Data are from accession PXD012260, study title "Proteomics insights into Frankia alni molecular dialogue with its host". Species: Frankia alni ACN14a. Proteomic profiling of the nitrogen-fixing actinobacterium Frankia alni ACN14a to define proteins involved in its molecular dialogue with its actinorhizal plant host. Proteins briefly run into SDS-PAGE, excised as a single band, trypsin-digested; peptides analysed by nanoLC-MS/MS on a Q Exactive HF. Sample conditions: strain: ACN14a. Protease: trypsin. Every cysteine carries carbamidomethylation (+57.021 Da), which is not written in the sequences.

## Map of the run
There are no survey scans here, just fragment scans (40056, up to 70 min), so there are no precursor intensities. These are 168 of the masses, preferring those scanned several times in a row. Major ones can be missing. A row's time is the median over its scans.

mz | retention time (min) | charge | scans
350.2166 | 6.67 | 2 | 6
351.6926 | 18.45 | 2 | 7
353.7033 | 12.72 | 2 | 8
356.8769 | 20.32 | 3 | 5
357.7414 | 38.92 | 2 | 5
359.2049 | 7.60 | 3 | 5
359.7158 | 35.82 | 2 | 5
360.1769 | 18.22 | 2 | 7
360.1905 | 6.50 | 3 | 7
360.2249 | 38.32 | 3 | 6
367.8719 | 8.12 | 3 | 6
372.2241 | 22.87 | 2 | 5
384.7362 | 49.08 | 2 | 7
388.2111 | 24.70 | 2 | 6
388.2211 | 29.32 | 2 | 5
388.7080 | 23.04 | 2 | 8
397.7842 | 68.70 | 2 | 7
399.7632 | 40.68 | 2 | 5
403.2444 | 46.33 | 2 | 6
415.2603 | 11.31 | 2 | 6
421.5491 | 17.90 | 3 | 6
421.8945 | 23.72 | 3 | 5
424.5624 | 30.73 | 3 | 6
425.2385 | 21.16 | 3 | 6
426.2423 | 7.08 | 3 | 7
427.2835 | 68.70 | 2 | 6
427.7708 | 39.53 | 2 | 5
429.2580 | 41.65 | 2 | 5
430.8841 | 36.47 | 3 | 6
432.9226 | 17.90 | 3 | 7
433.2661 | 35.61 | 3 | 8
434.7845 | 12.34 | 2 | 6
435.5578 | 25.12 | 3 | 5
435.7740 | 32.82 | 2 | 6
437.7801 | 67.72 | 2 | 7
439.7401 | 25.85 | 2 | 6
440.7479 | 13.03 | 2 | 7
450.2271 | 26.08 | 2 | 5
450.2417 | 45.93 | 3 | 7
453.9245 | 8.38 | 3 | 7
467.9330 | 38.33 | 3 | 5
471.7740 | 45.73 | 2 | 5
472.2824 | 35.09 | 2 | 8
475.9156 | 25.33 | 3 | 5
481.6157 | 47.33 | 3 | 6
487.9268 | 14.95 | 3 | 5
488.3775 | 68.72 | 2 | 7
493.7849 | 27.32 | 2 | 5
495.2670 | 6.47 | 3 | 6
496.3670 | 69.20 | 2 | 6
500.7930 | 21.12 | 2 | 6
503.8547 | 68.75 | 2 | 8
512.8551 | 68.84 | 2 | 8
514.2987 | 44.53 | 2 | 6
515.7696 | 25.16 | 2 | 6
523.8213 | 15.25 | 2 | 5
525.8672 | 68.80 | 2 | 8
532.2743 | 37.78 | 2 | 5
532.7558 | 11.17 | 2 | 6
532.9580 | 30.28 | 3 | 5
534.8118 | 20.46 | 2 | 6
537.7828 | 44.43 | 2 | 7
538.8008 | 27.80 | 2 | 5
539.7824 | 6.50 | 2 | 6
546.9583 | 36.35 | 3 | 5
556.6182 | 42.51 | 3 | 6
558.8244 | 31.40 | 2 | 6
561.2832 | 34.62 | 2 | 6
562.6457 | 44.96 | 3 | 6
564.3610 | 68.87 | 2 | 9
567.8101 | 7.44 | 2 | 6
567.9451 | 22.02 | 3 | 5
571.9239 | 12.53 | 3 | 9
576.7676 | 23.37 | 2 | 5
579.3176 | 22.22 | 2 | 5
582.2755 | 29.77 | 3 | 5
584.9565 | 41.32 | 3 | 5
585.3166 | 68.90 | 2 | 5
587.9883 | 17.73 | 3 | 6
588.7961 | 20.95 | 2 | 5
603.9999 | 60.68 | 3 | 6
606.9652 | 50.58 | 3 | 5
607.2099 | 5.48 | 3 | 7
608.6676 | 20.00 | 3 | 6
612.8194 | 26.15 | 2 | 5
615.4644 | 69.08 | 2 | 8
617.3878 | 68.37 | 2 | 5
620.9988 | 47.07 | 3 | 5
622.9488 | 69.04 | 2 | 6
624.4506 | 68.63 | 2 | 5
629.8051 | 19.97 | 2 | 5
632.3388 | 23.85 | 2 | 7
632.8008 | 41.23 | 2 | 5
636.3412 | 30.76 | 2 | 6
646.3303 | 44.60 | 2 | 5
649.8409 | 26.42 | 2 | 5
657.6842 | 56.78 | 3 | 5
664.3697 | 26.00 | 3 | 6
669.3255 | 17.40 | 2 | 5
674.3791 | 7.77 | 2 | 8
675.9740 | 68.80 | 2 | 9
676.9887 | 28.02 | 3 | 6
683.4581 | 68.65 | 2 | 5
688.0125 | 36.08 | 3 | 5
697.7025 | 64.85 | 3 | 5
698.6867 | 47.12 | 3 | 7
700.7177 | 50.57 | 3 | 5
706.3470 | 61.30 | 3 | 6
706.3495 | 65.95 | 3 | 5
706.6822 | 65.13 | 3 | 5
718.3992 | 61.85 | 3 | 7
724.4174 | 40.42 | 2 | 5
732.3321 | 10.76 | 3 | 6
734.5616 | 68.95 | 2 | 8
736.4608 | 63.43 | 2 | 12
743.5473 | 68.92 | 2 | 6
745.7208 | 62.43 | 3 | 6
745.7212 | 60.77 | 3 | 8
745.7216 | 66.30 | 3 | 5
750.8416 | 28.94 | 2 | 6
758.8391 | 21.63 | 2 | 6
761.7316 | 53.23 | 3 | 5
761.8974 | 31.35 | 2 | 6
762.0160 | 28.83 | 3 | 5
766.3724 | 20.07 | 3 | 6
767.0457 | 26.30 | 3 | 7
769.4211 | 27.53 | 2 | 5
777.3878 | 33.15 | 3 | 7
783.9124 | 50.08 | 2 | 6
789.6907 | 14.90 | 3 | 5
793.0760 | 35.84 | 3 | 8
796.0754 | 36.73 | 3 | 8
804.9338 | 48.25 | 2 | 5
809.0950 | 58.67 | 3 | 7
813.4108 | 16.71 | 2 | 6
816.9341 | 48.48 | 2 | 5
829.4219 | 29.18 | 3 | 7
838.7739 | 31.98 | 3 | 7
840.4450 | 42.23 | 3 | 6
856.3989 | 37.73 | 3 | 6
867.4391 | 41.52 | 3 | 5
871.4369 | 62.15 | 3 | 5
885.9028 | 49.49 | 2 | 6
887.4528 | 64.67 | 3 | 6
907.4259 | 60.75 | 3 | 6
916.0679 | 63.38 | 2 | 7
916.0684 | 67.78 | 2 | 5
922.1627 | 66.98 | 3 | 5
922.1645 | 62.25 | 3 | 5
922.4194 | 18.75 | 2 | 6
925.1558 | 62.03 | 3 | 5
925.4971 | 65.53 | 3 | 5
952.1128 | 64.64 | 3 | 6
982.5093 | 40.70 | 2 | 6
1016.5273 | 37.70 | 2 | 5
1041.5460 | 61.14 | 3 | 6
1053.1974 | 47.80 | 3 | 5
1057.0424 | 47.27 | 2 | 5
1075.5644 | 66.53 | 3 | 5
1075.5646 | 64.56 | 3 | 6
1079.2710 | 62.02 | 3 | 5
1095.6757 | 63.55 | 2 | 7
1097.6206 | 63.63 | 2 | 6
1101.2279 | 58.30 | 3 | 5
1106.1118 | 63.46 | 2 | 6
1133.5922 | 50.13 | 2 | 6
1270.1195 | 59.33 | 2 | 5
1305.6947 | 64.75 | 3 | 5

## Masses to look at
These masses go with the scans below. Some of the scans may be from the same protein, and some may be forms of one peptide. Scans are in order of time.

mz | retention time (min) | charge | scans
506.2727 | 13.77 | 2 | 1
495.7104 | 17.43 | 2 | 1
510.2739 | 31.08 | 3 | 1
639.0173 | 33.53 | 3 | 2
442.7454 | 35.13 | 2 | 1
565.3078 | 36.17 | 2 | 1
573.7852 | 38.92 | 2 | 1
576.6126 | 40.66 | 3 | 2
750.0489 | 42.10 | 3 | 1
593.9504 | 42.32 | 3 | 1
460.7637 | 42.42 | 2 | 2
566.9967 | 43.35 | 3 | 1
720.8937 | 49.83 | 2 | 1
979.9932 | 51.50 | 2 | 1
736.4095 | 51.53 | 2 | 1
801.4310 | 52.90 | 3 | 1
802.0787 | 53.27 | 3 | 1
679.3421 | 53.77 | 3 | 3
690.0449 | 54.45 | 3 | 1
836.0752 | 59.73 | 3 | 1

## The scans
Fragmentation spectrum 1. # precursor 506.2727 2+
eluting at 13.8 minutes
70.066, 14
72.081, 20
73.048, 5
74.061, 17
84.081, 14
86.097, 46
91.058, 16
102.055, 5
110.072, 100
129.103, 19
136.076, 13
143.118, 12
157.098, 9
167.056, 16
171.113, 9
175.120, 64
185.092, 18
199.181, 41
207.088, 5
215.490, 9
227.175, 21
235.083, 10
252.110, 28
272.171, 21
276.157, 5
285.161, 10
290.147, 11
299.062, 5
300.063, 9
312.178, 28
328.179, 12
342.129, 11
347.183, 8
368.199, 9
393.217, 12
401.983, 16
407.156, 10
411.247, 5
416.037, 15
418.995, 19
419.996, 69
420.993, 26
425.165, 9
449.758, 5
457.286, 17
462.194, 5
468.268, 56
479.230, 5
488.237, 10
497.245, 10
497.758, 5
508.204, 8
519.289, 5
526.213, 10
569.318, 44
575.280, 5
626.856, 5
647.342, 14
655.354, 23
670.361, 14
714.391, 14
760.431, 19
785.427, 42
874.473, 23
Fragment assignments:
m/z 175.120: y1+
m/z 519.289: y5+
m/z 647.342: y6+
m/z 760.431: y7+
m/z 874.473: y8+
m/z 252.110: b2+
m/z 347.183: b6++
m/z 235.083: b2-NH3+
m/z 497.758: precursor-NH3++
m/z 86.097: immonium L/I
m/z 110.072: immonium H
Proposed peptide: HNIQSLSGR
Estimated probability: 99%
Source protein: TetR-family transcriptional regulator (FRAAL5169, Q0RFD6)

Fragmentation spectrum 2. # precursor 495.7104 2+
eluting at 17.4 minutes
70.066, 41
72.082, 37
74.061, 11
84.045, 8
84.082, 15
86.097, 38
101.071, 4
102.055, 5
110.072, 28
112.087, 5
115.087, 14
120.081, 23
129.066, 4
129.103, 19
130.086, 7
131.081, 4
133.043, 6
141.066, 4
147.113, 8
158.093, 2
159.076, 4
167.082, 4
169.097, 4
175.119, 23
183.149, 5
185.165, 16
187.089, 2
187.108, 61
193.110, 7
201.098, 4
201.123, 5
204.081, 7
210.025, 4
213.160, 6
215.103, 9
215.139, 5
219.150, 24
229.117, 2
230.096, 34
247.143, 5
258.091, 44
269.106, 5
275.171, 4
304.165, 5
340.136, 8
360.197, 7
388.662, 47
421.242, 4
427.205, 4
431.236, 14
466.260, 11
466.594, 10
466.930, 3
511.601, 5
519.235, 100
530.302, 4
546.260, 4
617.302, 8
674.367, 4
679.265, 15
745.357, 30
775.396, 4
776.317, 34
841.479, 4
Fragment assignments:
m/z 175.119: y1+
m/z 519.235: y4+
m/z 679.265: y5+
m/z 340.136: y5++
m/z 776.317: y6+
m/z 388.662: y6++
m/z 215.103: b2+
m/z 158.093: y1-NH3+
m/z 187.108: a2+
m/z 230.096: internal PC-CO
m/z 258.091: internal PC
m/z 70.066: immonium P
m/z 72.082: immonium V
m/z 112.087: immonium R-NH3
m/z 133.043: immonium C(cam)
Proposed peptide: DVPCPSCR
Estimated probability: 95%
Source protein: UvrABC system protein A (uvrA, Q0RGZ8)
Likely co-fragmented peptide: FVGAAGEANR, 2+, precursor 496.25. Ions: b2+ 247.143, b3+ 304.165, y3+ 360.197, y5+ 546.260, y6+ 617.302, y8+ 745.357

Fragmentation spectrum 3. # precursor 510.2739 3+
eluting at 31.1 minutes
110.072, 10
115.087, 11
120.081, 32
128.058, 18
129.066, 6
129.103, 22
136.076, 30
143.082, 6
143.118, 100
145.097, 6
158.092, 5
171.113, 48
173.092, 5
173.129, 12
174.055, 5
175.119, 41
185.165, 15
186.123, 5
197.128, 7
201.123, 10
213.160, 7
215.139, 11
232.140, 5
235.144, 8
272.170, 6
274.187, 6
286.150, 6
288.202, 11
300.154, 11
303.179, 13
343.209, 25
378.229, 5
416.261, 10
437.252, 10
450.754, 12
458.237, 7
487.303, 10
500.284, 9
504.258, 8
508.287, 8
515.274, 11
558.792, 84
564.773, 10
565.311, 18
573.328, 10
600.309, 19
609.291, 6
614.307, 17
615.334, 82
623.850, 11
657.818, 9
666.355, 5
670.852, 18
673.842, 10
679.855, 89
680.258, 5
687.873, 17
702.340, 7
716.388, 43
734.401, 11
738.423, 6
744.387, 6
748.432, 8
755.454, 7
Fragment assignments:
m/z 175.119: y1+
m/z 232.140: y2+
m/z 303.179: y3+
m/z 416.261: y4+
m/z 487.303: y5+
m/z 450.754: y8++
m/z 515.274: y9++
m/z 558.792: y10++
m/z 615.334: y11++
m/z 679.855: y12++
m/z 171.113: b2+
m/z 300.154: b3+
m/z 158.092: y1-NH3+
m/z 286.150: y3-NH3+
m/z 670.852: y12-H2O++
m/z 143.118: a2+
m/z 129.066: internal AG
m/z 173.129: internal LS-CO
m/z 201.123: internal LS
Proposed peptide: GLELSEREQAIAGR
Estimated probability: 99%
Source protein: UvrABC system protein A (uvrA, Q0RGZ8)

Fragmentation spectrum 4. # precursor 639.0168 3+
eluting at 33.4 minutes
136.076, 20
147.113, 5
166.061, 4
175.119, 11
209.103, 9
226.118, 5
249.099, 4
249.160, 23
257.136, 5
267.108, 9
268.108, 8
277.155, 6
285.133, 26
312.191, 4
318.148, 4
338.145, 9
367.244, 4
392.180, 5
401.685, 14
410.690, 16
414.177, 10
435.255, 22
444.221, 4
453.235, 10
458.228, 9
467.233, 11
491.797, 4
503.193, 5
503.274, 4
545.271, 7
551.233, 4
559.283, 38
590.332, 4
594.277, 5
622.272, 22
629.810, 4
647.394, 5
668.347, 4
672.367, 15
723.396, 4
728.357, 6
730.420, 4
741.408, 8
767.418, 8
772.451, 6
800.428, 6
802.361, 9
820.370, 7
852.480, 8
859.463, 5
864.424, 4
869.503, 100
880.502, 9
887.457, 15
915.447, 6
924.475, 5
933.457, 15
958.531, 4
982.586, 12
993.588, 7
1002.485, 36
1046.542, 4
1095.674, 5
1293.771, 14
Fragment assignments:
m/z 147.113: y1+
m/z 772.451: y6+
m/z 869.503: y7+
m/z 435.255: y7++
m/z 982.586: y8+
m/z 491.797: y8++
m/z 1095.674: y9+
m/z 1293.771: y11+
m/z 647.394: y11++
m/z 285.133: b2+
m/z 414.177: b3+
m/z 551.233: b4+
m/z 622.272: b5+
m/z 820.370: b7+
m/z 410.690: b7++
m/z 933.457: b8+
m/z 467.233: b8++
m/z 1046.542: b9+
m/z 852.480: y7-NH3+
m/z 802.361: b7-H2O+
m/z 401.685: b7-H2O++
m/z 915.447: b8-H2O+
m/z 458.228: b8-H2O++
m/z 594.277: a5+
m/z 209.103: internal HA
m/z 226.118: internal PQ
m/z 249.099: internal HE-H2O
m/z 267.108: internal HE
m/z 312.191: internal PTL
m/z 338.145: internal EHA
m/z 367.244: internal PIR
m/z 723.396: internal PIRPQM
Proposed peptide: FHEHAPTLLPIRPQMK
Estimated probability: 99%
Source protein: NADH dehydrogenase/NAD(P)H nitroreductase (FRAAL5471, Q0REK4)
Likely co-fragmented peptide: YLDSQLPETGR, 2+, precursor 639.82. Ions: y1+ 175.119, b2+ 277.155, b3+ 392.180, y5+ 559.283, y6+ 672.367, y7+ 800.428, y8+ 887.457, y9+ 1002.485

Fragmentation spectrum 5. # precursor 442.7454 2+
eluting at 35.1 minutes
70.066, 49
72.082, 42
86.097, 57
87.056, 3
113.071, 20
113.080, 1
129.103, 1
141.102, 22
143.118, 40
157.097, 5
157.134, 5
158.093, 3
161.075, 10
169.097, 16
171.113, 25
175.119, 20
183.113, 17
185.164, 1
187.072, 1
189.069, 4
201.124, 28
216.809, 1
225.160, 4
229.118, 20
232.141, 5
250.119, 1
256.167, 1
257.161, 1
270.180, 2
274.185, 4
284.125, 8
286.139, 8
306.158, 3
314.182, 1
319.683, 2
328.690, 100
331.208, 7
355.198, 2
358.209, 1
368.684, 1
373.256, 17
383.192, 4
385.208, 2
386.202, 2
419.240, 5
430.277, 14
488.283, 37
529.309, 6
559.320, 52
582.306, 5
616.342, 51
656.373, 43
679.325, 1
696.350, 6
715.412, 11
Fragment assignments:
m/z 175.119: y1+
m/z 274.185: y2+
m/z 373.256: y3+
m/z 488.283: y4+
m/z 559.320: y5+
m/z 656.373: y6+
m/z 328.690: y6++
m/z 386.202: y7++
m/z 229.118: b2+
m/z 158.093: y1-NH3+
m/z 257.161: y2-NH3+
m/z 319.683: y6-H2O++
m/z 201.124: a2+
m/z 141.102: internal PA-CO
m/z 169.097: internal PA
m/z 187.072: internal AD
m/z 284.125: internal DPA
m/z 286.139: internal ADV
m/z 383.192: internal PADV
m/z 385.208: internal ADVV
m/z 70.066: immonium P
m/z 72.082: immonium V
m/z 86.097: immonium L/I
Proposed peptide: LDPADVVR
Estimated probability: 99%
Source protein: NADH dehydrogenase/NAD(P)H nitroreductase (FRAAL5471, Q0REK4)
Likely co-fragmented peptide: GLVGEVVGR, 2+, precursor 443.26. Ions: b2+ 171.113, y2+ 232.141, b3+ 270.180, y3+ 331.208, y4+ 430.277, y6+ 616.342, y7+ 715.412

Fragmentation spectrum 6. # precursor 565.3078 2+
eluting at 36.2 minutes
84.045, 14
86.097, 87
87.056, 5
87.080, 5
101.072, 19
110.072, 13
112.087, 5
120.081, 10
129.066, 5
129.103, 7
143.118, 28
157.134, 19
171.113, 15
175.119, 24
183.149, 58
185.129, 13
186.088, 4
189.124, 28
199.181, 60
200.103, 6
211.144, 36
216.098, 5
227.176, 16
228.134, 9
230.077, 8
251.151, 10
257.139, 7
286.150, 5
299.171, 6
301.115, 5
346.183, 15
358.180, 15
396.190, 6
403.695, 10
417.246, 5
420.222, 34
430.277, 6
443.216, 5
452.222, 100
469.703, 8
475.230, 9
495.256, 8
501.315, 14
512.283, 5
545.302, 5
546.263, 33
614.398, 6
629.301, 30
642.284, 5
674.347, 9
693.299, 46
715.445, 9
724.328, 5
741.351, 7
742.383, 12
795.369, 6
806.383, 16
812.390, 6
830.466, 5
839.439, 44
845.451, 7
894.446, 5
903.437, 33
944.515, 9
Fragment assignments:
m/z 175.119: y1+
m/z 346.183: y3+
m/z 475.230: y4+
m/z 546.263: y5+
m/z 693.299: y6+
m/z 806.383: y7+
m/z 403.695: y7++
m/z 903.437: y8+
m/z 452.222: y8++
m/z 227.176: b2+
m/z 629.301: y6-CH4SO+
m/z 742.383: y7-CH4SO+
m/z 839.439: y8-CH4SO+
m/z 420.222: y8-CH4SO++
m/z 443.216: y8-H2O++
m/z 199.181: a2+
m/z 183.149: internal LP-CO
m/z 211.144: internal LP
m/z 301.115: internal EGN
m/z 358.180: internal PLM[Oxidation]
m/z 84.045: immonium E-H2O
m/z 86.097: immonium L/I
m/z 87.056: immonium N
m/z 112.087: immonium R-NH3
Proposed peptide: LLPLM[Oxidation]AEGNR
Estimated probability: 99%
Source protein: NADH dehydrogenase/NAD(P)H nitroreductase (FRAAL5471, Q0REK4)
Likely co-fragmented peptide: GLGANVDNAQVA, 2+, precursor 564.79. Ions: b2+ 171.113, y2+ 189.124, b3+ 228.134, b4+ 299.171, b6+ 512.283, b8+ 741.351, b9+ 812.390

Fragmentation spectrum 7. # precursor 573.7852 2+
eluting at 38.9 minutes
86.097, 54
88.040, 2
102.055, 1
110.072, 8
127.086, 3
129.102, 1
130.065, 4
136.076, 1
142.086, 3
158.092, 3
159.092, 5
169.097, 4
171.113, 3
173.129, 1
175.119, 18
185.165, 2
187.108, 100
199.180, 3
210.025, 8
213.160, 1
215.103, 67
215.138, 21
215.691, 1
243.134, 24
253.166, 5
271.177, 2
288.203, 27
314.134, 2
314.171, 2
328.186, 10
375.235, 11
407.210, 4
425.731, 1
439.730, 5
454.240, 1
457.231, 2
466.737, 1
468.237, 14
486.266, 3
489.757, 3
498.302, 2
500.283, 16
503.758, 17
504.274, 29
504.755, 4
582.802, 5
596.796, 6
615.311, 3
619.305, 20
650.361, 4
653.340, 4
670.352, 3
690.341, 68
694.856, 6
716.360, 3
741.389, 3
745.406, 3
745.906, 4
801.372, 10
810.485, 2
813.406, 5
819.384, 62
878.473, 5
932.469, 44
Fragment assignments:
m/z 175.119: y1+
m/z 288.203: y2+
m/z 375.235: y3+
m/z 504.274: y4+
m/z 619.305: y5+
m/z 690.341: y6+
m/z 819.384: y7+
m/z 932.469: y8+
m/z 466.737: y8++
m/z 215.103: b2+
m/z 328.186: b3+
m/z 457.231: b4+
m/z 158.092: y1-NH3+
m/z 271.177: y2-NH3+
m/z 486.266: y4-H2O+
m/z 801.372: y7-H2O+
m/z 88.040: a1+
m/z 187.108: a2+
m/z 185.165: internal VL-CO
m/z 213.160: internal VL
m/z 215.138: internal LE-CO
m/z 243.134: internal LE
m/z 314.171: internal LEA
m/z 86.097: immonium L/I
m/z 102.055: immonium E
Proposed peptide: DVLEADESLR
Estimated probability: 99%
Source protein: NADH dehydrogenase/NAD(P)H nitroreductase (FRAAL5471, Q0REK4)

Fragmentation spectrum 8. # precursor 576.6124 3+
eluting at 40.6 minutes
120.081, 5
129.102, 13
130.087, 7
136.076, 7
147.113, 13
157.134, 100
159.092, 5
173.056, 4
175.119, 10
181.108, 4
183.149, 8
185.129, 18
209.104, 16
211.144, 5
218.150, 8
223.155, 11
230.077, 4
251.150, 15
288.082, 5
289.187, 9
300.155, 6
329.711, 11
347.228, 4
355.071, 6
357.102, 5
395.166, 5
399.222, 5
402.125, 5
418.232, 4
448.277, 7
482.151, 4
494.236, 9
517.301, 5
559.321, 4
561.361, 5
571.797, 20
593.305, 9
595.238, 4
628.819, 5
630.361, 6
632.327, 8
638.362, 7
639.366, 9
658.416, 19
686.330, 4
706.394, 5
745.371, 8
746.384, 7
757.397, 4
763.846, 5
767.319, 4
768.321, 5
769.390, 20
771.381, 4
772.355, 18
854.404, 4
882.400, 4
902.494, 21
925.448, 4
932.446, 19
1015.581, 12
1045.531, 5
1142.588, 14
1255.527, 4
Fragment assignments:
m/z 147.113: y1+
m/z 218.150: y2+
m/z 289.187: y3+
m/z 418.232: y4+
m/z 517.301: y5+
m/z 632.327: y6+
m/z 769.390: y7+
m/z 932.446: y8+
m/z 1045.531: y9+
m/z 1142.588: y10+
m/z 571.797: y10++
m/z 628.819: y11++
m/z 686.330: y12++
m/z 772.355: y14++
m/z 185.129: b2+
m/z 129.102: y1-H2O+
m/z 130.087: y1-NH3+
m/z 763.846: y14-NH3++
m/z 157.134: a2+
m/z 173.056: internal GD
m/z 183.149: internal PL-CO
m/z 211.144: internal PL
m/z 230.077: internal DN
m/z 288.082: internal GDD
m/z 300.155: internal VEA
m/z 402.125: internal GDDN
m/z 136.076: immonium Y
Proposed peptide: AIGDDNPLYHDVEAAK
Estimated probability: 99%
Source protein: FAS1-like dehydratase domain-containing protein (FRAAL1060, Q0RRU0)

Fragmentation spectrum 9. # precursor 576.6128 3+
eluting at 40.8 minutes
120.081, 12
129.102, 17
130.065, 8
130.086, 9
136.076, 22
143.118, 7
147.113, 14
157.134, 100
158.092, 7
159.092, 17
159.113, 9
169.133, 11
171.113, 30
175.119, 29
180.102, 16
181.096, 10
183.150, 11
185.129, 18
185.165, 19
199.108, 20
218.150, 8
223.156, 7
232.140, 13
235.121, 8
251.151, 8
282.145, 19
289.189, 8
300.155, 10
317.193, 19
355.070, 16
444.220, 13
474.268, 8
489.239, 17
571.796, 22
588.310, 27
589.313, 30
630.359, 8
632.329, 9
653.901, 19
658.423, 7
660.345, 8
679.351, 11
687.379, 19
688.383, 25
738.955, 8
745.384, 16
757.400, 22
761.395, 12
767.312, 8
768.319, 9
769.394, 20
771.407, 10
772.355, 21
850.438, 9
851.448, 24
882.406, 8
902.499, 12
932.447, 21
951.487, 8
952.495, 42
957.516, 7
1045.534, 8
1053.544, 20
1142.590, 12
The same precursor as scan 8 and at about the same time. Shared peaks include that scan's y3+, y6+, y7+, y8+, y9+, y10+, y10++ and y14++.
Fragment assignments:
m/z 147.113: y1+
m/z 218.150: y2+
m/z 289.189: y3+
m/z 632.329: y6+
m/z 769.394: y7+
m/z 932.447: y8+
m/z 1045.534: y9+
m/z 1142.590: y10+
m/z 571.796: y10++
m/z 772.355: y14++
m/z 185.129: b2+
m/z 129.102: y1-H2O+
m/z 130.086: y1-NH3+
m/z 157.134: a2+
m/z 282.145: internal VEA-H2O
m/z 300.155: internal VEA
m/z 136.076: immonium Y
Proposed peptide: AIGDDNPLYHDVEAAK
Estimated probability: 99%
Source protein: FAS1-like dehydratase domain-containing protein (FRAAL1060, Q0RRU0)

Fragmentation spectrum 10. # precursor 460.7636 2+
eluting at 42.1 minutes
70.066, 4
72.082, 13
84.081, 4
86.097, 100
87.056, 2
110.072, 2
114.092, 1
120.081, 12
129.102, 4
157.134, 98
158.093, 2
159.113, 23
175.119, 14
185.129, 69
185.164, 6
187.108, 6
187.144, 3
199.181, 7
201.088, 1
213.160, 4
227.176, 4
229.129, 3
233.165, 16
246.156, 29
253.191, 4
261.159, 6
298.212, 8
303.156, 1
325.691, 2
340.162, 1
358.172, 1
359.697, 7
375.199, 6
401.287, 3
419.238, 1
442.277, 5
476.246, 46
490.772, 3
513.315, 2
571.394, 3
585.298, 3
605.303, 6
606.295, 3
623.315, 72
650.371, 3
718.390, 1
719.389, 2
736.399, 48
Fragment assignments:
m/z 175.119: y1+
m/z 246.156: y2+
m/z 375.199: y3+
m/z 476.246: y4+
m/z 623.315: y5+
m/z 736.399: y6+
m/z 185.129: b2+
m/z 298.212: b3+
m/z 158.093: y1-NH3+
m/z 229.129: y2-NH3+
m/z 358.172: y3-NH3+
m/z 605.303: y5-H2O+
m/z 606.295: y5-NH3+
m/z 303.156: y5-H2O++
m/z 718.390: y6-H2O+
m/z 359.697: y6-H2O++
m/z 157.134: a2+
m/z 199.181: internal LL-CO
m/z 201.088: internal EA
m/z 227.176: internal LL
m/z 233.165: internal LF-CO
m/z 261.159: internal LF
m/z 86.097: immonium L/I
m/z 120.081: immonium F
Proposed peptide: ALLFTEAR
Estimated probability: 99%
Source protein: NADH dehydrogenase/NAD(P)H nitroreductase (FRAAL5471, Q0REK4)

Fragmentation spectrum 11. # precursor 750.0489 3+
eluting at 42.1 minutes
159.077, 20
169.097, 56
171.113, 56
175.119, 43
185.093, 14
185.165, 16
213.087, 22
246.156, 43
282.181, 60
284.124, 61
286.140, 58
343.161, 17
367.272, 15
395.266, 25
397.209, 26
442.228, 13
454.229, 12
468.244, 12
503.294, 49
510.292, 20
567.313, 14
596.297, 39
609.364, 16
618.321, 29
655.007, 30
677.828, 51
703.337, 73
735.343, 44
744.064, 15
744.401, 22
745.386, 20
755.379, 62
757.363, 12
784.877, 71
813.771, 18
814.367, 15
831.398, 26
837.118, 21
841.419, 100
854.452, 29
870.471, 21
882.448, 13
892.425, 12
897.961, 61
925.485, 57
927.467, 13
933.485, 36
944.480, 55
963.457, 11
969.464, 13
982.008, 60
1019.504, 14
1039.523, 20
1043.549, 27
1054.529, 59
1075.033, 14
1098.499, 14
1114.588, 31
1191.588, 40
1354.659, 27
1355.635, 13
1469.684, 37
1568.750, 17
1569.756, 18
Fragment assignments:
m/z 175.119: y1+
m/z 503.294: y4+
m/z 618.321: y5+
m/z 755.379: y6+
m/z 854.452: y7+
m/z 925.485: y8+
m/z 1054.529: y9+
m/z 1191.588: y10+
m/z 596.297: y10++
m/z 1354.659: y11+
m/z 677.828: y11++
m/z 1469.684: y12+
m/z 735.343: y12++
m/z 1568.750: y13+
m/z 784.877: y13++
m/z 841.419: y14++
m/z 897.961: y15++
m/z 933.485: y16++
m/z 982.008: y17++
m/z 655.007: y17+++
m/z 1039.523: y18++
m/z 1075.033: y19++
m/z 171.113: b2+
m/z 286.140: b3+
m/z 454.229: b5+
m/z 567.313: b6+
m/z 169.097: internal PA
m/z 185.093: internal DP-CO
m/z 213.087: internal DP
m/z 282.181: internal PAL
m/z 284.124: internal ADP
m/z 395.266: internal PALL
m/z 397.209: internal DPAL
m/z 609.364: internal PALLVD
m/z 1569.756: y13+ M+1
Proposed peptide: VADPALLVDYHEAVHDQTVR
Estimated probability: 99%
Source protein: DUF664 domain-containing protein (FRAAL5529, Q0REE8)

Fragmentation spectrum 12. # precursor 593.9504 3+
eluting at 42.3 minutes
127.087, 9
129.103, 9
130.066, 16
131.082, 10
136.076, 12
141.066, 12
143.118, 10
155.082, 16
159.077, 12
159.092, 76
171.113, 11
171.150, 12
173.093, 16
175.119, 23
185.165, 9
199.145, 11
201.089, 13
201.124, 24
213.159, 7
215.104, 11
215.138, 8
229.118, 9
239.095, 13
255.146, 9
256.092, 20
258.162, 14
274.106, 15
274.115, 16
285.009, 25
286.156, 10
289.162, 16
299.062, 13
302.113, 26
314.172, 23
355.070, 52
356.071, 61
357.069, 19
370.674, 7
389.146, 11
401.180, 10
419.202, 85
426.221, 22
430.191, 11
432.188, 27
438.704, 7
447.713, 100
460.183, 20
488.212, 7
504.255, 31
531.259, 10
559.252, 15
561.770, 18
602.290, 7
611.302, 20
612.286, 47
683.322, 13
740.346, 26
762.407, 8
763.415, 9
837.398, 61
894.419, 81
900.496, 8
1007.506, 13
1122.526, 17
Fragment assignments:
m/z 175.119: y1+
m/z 289.162: y3+
m/z 426.221: y4+
m/z 612.286: y6+
m/z 683.322: y7+
m/z 740.346: y8+
m/z 370.674: y8++
m/z 837.398: y9+
m/z 419.202: y9++
m/z 894.419: y10+
m/z 447.713: y10++
m/z 1007.506: y11+
m/z 504.255: y11++
m/z 1122.526: y12+
m/z 561.770: y12++
m/z 611.302: y13++
m/z 159.077: b2+
m/z 274.106: b3+
m/z 460.183: b4+
m/z 559.252: b5+
m/z 438.704: y10-H2O++
m/z 141.066: b2-H2O+
m/z 256.092: b3-H2O+
m/z 131.082: a2+
m/z 432.188: a4+
m/z 531.259: a5+
m/z 127.087: internal GP-CO
m/z 143.118: internal IG-CO
m/z 155.082: internal GP
m/z 171.113: internal IG
m/z 171.150: internal VV-CO
m/z 199.145: internal VV
m/z 201.124: internal DI-CO
m/z 215.104: internal VD
m/z 229.118: internal DI
m/z 258.162: internal WV-CO
m/z 286.156: internal WV
m/z 302.113: internal DW
m/z 314.172: internal VVD
m/z 389.146: internal SDW
m/z 401.180: internal DWV
m/z 488.212: internal SDWV
m/z 159.092: immonium W
Proposed peptide: ASDWVVDIGPGAGEHGGR
Estimated probability: 99%
Source protein: UvrABC system protein A (uvrA, Q0RGZ8)

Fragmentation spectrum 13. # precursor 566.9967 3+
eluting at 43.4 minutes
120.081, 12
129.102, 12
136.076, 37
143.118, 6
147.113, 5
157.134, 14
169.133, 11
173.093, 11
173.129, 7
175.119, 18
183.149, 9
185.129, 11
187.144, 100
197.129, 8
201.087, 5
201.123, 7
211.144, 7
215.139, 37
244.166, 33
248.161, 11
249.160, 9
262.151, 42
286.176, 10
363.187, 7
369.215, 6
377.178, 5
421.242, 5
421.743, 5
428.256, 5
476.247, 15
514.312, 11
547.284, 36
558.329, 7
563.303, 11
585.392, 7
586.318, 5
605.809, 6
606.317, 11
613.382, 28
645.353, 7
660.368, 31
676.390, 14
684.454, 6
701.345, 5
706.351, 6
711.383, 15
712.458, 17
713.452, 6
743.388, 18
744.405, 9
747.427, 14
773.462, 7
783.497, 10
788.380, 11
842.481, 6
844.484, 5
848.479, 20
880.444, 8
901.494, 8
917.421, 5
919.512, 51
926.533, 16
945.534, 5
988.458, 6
Fragment assignments:
m/z 175.119: y1+
m/z 262.151: y2+
m/z 377.178: y3+
m/z 476.247: y4+
m/z 547.284: y5+
m/z 660.368: y6+
m/z 844.484: y8+
m/z 945.534: y9+
m/z 558.329: b6+
m/z 428.256: b9++
m/z 926.533: b10+
m/z 211.144: b2-NH3+
m/z 369.215: b8-NH3++
m/z 286.176: internal TAI
Proposed peptide: VKTASAPVTAILAVDSR
Estimated probability: 99%
Source protein: NADH dehydrogenase/NAD(P)H nitroreductase (FRAAL5471, Q0REK4)
Likely co-fragmented peptide: RPLFVVAESDLNDPK, 3+, precursor 567.31. Ions: y1+ 147.113, y2+ 244.166, b4+ 514.312, y5+ 586.318, b5+ 613.382, y6+ 701.345, y7+ 788.380, y8+ 917.421, y9+ 988.458

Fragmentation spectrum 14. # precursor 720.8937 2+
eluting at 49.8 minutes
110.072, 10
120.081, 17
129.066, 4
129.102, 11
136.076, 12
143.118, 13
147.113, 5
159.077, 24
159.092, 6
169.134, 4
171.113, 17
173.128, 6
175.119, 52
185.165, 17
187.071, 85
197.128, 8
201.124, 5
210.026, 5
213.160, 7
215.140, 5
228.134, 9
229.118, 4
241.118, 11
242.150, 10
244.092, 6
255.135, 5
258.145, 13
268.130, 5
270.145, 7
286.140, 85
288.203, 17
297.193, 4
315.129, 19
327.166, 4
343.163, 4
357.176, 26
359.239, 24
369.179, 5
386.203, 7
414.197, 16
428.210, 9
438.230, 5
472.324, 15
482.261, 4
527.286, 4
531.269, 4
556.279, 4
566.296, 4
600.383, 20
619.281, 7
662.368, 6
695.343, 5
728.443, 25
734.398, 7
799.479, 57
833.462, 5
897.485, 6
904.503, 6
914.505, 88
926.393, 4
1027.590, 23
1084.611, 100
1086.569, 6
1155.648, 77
Fragment assignments:
m/z 175.119: y1+
m/z 288.203: y2+
m/z 359.239: y3+
m/z 472.324: y4+
m/z 600.383: y5+
m/z 728.443: y6+
m/z 799.479: y7+
m/z 914.505: y8+
m/z 1027.590: y9+
m/z 1084.611: y10+
m/z 1155.648: y11+
m/z 187.071: b2+
m/z 286.140: b3+
m/z 357.176: b4+
m/z 414.197: b5+
m/z 527.286: b6+
m/z 897.485: y8-NH3+
m/z 268.130: b3-H2O+
m/z 695.343: b8-H2O+
m/z 159.077: a2+
m/z 258.145: a3+
m/z 386.203: a5+
m/z 129.066: internal AG
m/z 143.118: internal AV-CO
m/z 171.113: internal AV
m/z 201.124: internal LD-CO
m/z 228.134: internal VAG
m/z 229.118: internal LD
m/z 242.150: internal QL
m/z 315.129: internal DAQ
m/z 428.210: internal LDAQ
Proposed peptide: DAVAGLDAQQLAIR
Estimated probability: 99%
Source protein: DUF664 domain-containing protein (FRAAL5529, Q0REE8)

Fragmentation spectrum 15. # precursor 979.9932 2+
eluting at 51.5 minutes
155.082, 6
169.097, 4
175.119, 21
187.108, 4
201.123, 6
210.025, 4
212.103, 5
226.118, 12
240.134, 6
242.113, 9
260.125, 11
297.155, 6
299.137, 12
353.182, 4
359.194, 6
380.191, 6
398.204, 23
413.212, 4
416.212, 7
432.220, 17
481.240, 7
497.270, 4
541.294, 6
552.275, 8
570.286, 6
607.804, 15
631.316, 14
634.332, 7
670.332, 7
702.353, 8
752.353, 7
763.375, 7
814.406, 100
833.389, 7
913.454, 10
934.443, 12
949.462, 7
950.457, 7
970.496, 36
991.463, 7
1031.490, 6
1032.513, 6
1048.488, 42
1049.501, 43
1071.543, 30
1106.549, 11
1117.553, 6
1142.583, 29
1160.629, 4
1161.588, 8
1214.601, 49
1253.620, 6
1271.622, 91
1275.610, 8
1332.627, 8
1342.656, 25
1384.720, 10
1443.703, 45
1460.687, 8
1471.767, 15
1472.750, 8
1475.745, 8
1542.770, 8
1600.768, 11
Fragment assignments:
m/z 175.119: y1+
m/z 432.220: y4+
m/z 814.406: y8+
m/z 970.496: y10+
m/z 1071.543: y11+
m/z 1142.583: y12+
m/z 1271.622: y13+
m/z 1384.720: y14+
m/z 260.125: b3+
m/z 359.194: b4+
m/z 1253.620: y13-H2O+
m/z 242.113: b3-H2O+
m/z 155.082: internal PG
m/z 201.123: internal SI
Proposed peptide: TSAVESIEATGVPGLDEAGR
Estimated probability: 90%
Source protein: NADH dehydrogenase/NAD(P)H nitroreductase (FRAAL5471, Q0REK4)
Likely co-fragmented peptide: VSGATVTAGPPAWEMTNLR, 2+, precursor 979.49. Ions: b2+ 187.108, b5+ 416.212, y5+ 634.332, y6+ 763.375, y7+ 949.462, y9+ 1117.553, y10+ 1214.601, y12+ 1342.656, y13+ 1443.703, y14+ 1542.770

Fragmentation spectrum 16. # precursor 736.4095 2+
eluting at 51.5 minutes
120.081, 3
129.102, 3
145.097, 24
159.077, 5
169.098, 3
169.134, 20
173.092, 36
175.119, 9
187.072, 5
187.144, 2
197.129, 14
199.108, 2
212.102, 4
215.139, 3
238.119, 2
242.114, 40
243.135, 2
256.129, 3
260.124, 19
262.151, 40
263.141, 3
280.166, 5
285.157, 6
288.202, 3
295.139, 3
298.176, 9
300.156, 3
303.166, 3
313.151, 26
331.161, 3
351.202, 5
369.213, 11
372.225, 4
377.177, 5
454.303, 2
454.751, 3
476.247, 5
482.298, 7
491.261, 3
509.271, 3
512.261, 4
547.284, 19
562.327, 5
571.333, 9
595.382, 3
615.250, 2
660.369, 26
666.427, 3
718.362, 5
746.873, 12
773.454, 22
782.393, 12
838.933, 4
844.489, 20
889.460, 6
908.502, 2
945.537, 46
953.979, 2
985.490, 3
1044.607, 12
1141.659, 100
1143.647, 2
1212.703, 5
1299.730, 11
Relative to scan 13, the neutral mass is about 227.16 Da lighter. The peaks in common include scan 13's y1+, y2+, y3+, y4+, y5+, y6+, y8+ and y9+. Moved by the same mass: that scan's b6+ to 331.161 (b4+ here).
Fragment assignments:
m/z 175.119: y1+
m/z 262.151: y2+
m/z 377.177: y3+
m/z 476.247: y4+
m/z 547.284: y5+
m/z 660.369: y6+
m/z 773.454: y7+
m/z 844.489: y8+
m/z 945.537: y9+
m/z 1044.607: y10+
m/z 1141.659: y11+
m/z 571.333: y11++
m/z 1212.703: y12+
m/z 1299.730: y13+
m/z 173.092: b2+
m/z 260.124: b3+
m/z 331.161: b4+
m/z 562.327: y11-H2O++
m/z 242.114: b3-H2O+
m/z 313.151: b4-H2O+
m/z 509.271: b6-H2O+
m/z 145.097: a2+
m/z 303.166: a4+
m/z 159.077: internal AS
m/z 169.098: internal AP
m/z 169.134: internal PV-CO
m/z 197.129: internal PV
m/z 238.119: internal SAP-H2O
m/z 256.129: internal SAP
m/z 280.166: internal PVT-H2O
m/z 298.176: internal PVT
m/z 369.213: internal APVT
m/z 482.298: internal PVTAI
m/z 595.382: internal PVTAIL
Proposed peptide: TASAPVTAILAVDSR
Estimated probability: 99%
Source protein: NADH dehydrogenase/NAD(P)H nitroreductase (FRAAL5471, Q0REK4)

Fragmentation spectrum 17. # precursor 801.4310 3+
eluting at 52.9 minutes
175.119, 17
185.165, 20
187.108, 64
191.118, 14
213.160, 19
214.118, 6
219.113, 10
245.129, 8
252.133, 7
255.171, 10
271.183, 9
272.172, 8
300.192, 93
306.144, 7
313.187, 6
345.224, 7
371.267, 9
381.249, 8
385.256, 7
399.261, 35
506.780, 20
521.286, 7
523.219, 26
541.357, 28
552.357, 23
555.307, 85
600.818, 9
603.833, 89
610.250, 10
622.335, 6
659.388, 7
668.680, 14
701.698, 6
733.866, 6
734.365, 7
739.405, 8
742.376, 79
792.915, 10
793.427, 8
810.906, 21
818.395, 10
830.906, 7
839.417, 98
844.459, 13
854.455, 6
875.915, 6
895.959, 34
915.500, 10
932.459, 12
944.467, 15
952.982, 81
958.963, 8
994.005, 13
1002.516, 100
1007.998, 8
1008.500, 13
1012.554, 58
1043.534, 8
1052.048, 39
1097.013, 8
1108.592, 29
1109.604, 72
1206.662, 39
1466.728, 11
Fragment assignments:
m/z 175.119: y1+
m/z 272.172: y2+
m/z 385.256: y3+
m/z 541.357: y4+
m/z 271.183: y4++
m/z 600.818: y9++
m/z 742.376: y12++
m/z 810.906: y13++
m/z 839.417: y14++
m/z 895.959: y15++
m/z 952.982: y16++
m/z 1002.516: y17++
m/z 1052.048: y18++
m/z 701.698: y18+++
m/z 1108.592: y19++
m/z 187.108: b2+
m/z 300.192: b3+
m/z 399.261: b4+
m/z 1466.728: y12-NH3+
m/z 733.866: y12-NH3++
m/z 830.906: y14-NH3++
m/z 944.467: y16-NH3++
m/z 994.005: y17-NH3++
m/z 1043.534: y18-NH3++
m/z 381.249: b4-H2O+
m/z 371.267: a4+
m/z 185.165: internal VL-CO
m/z 213.160: internal VL
m/z 214.118: internal VN
m/z 313.187: internal VVN
m/z 734.365: y12-NH3++ M+1
Proposed peptide: SVLVVNIGHPGENPWFDRLPR
Estimated probability: 99%
Source protein: NADH dehydrogenase/NAD(P)H nitroreductase (FRAAL5471, Q0REK4)

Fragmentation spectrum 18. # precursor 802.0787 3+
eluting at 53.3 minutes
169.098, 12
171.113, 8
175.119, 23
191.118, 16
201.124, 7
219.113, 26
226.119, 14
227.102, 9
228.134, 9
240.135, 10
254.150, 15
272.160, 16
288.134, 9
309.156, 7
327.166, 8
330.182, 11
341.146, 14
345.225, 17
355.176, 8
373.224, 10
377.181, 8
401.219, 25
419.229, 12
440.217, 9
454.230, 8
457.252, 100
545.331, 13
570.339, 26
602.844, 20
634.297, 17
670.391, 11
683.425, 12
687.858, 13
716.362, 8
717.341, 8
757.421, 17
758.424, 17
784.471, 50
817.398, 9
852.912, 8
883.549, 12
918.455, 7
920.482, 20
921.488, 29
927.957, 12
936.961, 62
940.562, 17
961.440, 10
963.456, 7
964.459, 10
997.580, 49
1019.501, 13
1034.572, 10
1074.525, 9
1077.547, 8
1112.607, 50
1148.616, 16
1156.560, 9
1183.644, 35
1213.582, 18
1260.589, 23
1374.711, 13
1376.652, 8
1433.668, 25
Fragment assignments:
m/z 175.119: y1+
m/z 345.225: y3+
m/z 817.398: y7+
m/z 918.455: y8+
m/z 1019.501: y9+
m/z 1156.560: y10+
m/z 1213.582: y11+
m/z 1376.652: y12+
m/z 1433.668: y13+
m/z 717.341: y13++
m/z 852.912: y16++
m/z 936.961: y18++
m/z 219.113: b2+
m/z 419.229: b4+
m/z 927.957: y18-H2O++
m/z 401.219: b4-H2O+
m/z 191.118: a2+
m/z 240.135: internal PAA
m/z 327.166: internal PAAS
Proposed peptide: FALSLPAASIGYGHTTEEVDAVR
Estimated probability: 99%
Source protein: DUF664 domain-containing protein (FRAAL5529, Q0REE8)
Likely co-fragmented peptide: LGTFADGGVTLLPGQR, 2+, precursor 801.43. Ions: b2+ 171.113, b3+ 272.160, y4+ 457.252, y5+ 570.339, y6+ 683.425, y7+ 784.471, y9+ 940.562, y10+ 997.580, y11+ 1112.607, y12+ 1183.644

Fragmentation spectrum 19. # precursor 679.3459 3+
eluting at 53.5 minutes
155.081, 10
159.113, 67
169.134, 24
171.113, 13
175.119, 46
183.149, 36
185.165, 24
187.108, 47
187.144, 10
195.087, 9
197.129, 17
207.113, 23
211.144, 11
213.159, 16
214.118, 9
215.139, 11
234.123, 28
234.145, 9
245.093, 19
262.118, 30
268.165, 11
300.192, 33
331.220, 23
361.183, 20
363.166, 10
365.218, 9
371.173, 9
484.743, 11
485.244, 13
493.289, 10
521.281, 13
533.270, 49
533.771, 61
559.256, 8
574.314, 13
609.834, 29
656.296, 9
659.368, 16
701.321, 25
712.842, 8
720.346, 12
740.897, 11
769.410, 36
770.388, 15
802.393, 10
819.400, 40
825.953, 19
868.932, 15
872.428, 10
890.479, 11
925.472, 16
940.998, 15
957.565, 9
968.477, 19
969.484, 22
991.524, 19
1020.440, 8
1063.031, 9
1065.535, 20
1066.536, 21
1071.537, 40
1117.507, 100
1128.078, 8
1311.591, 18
Compared with scan 17, the neutral mass is about 366.26 Da lighter. Recurring here: that scan's b2+, b3+ and y1+. Shifted by that mass, divided by the ion's charge: that scan's y12++ to 559.256 (y9++ here), y14++ to 656.296 (y11++ here), y15++ to 712.842 (y12++ here), y17++ to 819.400 (y14++ here), y18++ to 868.932 (y15++ here).
Fragment assignments:
m/z 175.119: y1+
m/z 720.346: y5+
m/z 1117.507: y9+
m/z 559.256: y9++
m/z 1311.591: y11+
m/z 656.296: y11++
m/z 712.842: y12++
m/z 819.400: y14++
m/z 868.932: y15++
m/z 925.472: y16++
m/z 187.108: b2+
m/z 300.192: b3+
m/z 159.113: a2+
Proposed peptide: SVLVVNIGHPGENPWFDR
Estimated probability: 90%
Source protein: NADH dehydrogenase/NAD(P)H nitroreductase (FRAAL5471, Q0REK4)

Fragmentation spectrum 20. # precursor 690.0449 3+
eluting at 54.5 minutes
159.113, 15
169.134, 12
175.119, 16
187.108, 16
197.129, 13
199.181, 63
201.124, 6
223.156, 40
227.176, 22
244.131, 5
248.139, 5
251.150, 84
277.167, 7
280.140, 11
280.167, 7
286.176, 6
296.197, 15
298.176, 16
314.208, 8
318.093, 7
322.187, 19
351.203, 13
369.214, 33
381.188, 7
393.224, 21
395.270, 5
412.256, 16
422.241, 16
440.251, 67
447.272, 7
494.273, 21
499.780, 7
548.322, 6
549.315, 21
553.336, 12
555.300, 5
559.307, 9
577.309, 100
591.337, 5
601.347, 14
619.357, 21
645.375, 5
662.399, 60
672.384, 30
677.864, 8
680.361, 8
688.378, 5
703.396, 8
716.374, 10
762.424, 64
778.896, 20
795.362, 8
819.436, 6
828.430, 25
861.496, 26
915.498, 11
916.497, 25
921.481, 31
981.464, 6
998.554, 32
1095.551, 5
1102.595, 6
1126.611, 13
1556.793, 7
Fragment assignments:
m/z 175.119: y1+
m/z 762.424: y7+
m/z 861.496: y8+
m/z 998.554: y9+
m/z 499.780: y9++
m/z 1126.611: y10+
m/z 677.864: y12++
m/z 1556.793: y14+
m/z 778.896: y14++
m/z 828.430: y15++
m/z 921.481: y17++
m/z 227.176: b2+
m/z 314.208: b3+
m/z 688.378: y6-NH3+
m/z 555.300: y10-NH3++
m/z 296.197: b3-H2O+
m/z 395.270: b4-H2O+
m/z 199.181: a2+
m/z 286.176: internal SVV
m/z 318.093: internal SDD
Proposed peptide: LISVVSDDLQHVGQAAFLR
Estimated probability: 99%
Source protein: DUF664 domain-containing protein (FRAAL5529, Q0REE8)

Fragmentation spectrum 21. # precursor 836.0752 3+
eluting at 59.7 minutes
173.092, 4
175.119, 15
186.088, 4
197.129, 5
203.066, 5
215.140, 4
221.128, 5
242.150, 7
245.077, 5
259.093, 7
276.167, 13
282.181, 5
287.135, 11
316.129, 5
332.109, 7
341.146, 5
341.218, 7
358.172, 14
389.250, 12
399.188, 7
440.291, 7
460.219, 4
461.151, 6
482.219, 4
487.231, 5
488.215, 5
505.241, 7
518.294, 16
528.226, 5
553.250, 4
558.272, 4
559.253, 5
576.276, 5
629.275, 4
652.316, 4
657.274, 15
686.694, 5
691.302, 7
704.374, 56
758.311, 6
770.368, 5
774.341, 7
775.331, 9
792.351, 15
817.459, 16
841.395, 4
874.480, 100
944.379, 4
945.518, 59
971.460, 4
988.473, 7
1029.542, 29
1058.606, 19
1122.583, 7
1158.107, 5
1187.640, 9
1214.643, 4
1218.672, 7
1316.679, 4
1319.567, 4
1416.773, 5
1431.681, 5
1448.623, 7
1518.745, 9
Fragment assignments:
m/z 175.119: y1+
m/z 276.167: y2+
m/z 389.250: y3+
m/z 518.294: y4+
m/z 704.374: y5+
m/z 817.459: y6+
m/z 874.480: y7+
m/z 945.518: y8+
m/z 1058.606: y9+
m/z 1187.640: y10+
m/z 1316.679: y11+
m/z 1518.745: y13+
m/z 173.092: b2+
m/z 287.135: b3+
m/z 358.172: b4+
m/z 505.241: b5+
m/z 576.276: b6+
m/z 691.302: b7+
m/z 792.351: b8+
m/z 988.473: b10+
m/z 1319.567: b13+
m/z 1448.623: b14+
m/z 341.146: b4-NH3+
m/z 487.231: b5-H2O+
m/z 488.215: b5-NH3+
m/z 558.272: b6-H2O+
m/z 559.253: b6-NH3+
m/z 774.341: b8-H2O+
m/z 775.331: b8-NH3+
m/z 971.460: b10-NH3+
m/z 186.088: internal AN
m/z 197.129: internal PV
m/z 203.066: internal SD
m/z 215.140: internal LT
m/z 242.150: internal LAG
m/z 245.077: internal DE
m/z 259.093: internal EE
m/z 316.129: internal WE
m/z 332.109: internal SDE
m/z 399.188: internal PVSD
m/z 461.151: internal SDEE
m/z 657.274: internal PVSDEE
Proposed peptide: TANAFADTPVSDEELAGIWELTR
Estimated probability: 99%
Source protein: NADH dehydrogenase/NAD(P)H nitroreductase (FRAAL5471, Q0REK4)

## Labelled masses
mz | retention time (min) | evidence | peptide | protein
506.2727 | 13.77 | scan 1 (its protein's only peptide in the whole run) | HNIQSLSGR | TetR-family transcriptional regulator (Q0RFD6) (rests on one peptide)
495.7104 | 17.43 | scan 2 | DVPCPSCR | uvrA
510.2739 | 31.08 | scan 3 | GLELSEREQAIAGR | uvrA
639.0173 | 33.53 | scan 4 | FHEHAPTLLPIRPQMK | NADH dehydrogenase/NAD(P)H nitroreductase (Q0REK4)
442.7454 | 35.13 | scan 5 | LDPADVVR | NADH dehydrogenase/NAD(P)H nitroreductase (Q0REK4)
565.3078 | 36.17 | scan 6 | LLPLM[Oxidation]AEGNR | NADH dehydrogenase/NAD(P)H nitroreductase (Q0REK4)
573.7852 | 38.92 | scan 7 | DVLEADESLR | NADH dehydrogenase/NAD(P)H nitroreductase (Q0REK4)
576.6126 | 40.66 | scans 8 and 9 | AIGDDNPLYHDVEAAK | FAS1-like dehydratase domain-containing protein (Q0RRU0)
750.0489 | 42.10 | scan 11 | VADPALLVDYHEAVHDQTVR | DUF664 domain-containing protein (Q0REE8)
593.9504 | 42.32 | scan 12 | ASDWVVDIGPGAGEHGGR | uvrA
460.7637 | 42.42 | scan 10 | ALLFTEAR | NADH dehydrogenase/NAD(P)H nitroreductase (Q0REK4)
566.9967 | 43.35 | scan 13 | VKTASAPVTAILAVDSR | NADH dehydrogenase/NAD(P)H nitroreductase (Q0REK4)
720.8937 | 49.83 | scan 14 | DAVAGLDAQQLAIR | DUF664 domain-containing protein (Q0REE8)
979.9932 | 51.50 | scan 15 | TSAVESIEATGVPGLDEAGR | NADH dehydrogenase/NAD(P)H nitroreductase (Q0REK4)
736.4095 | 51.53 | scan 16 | TASAPVTAILAVDSR | NADH dehydrogenase/NAD(P)H nitroreductase (Q0REK4)
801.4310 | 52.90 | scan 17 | SVLVVNIGHPGENPWFDRLPR | NADH dehydrogenase/NAD(P)H nitroreductase (Q0REK4)
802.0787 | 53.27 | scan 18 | FALSLPAASIGYGHTTEEVDAVR | DUF664 domain-containing protein (Q0REE8)
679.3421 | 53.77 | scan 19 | SVLVVNIGHPGENPWFDR | NADH dehydrogenase/NAD(P)H nitroreductase (Q0REK4)
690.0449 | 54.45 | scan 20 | LISVVSDDLQHVGQAAFLR | DUF664 domain-containing protein (Q0REE8)
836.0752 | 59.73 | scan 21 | TANAFADTPVSDEELAGIWELTR | NADH dehydrogenase/NAD(P)H nitroreductase (Q0REK4)

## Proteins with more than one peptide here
- Scans 2, 3 and 12: 3 peptides of UvrABC system protein A (uvrA, Q0RGZ8). These scans cover residues 403-410, 445-458 and 553-570 of its 970 residues.
- Scans 4, 5, 6, 7, 10, 13, 15, 16, 17, 19 and 21: 11 peptides of NADH dehydrogenase/NAD(P)H nitroreductase (FRAAL5471, Q0REK4). These scans cover residues 2-52, 77-129 and 178-206 of its 208 residues.
- Scans 11, 14, 18 and 20: 4 peptides of DUF664 domain-containing protein (FRAAL5529, Q0REE8). These scans cover residues 20-33, 75-117 and 145-163 of its 171 residues.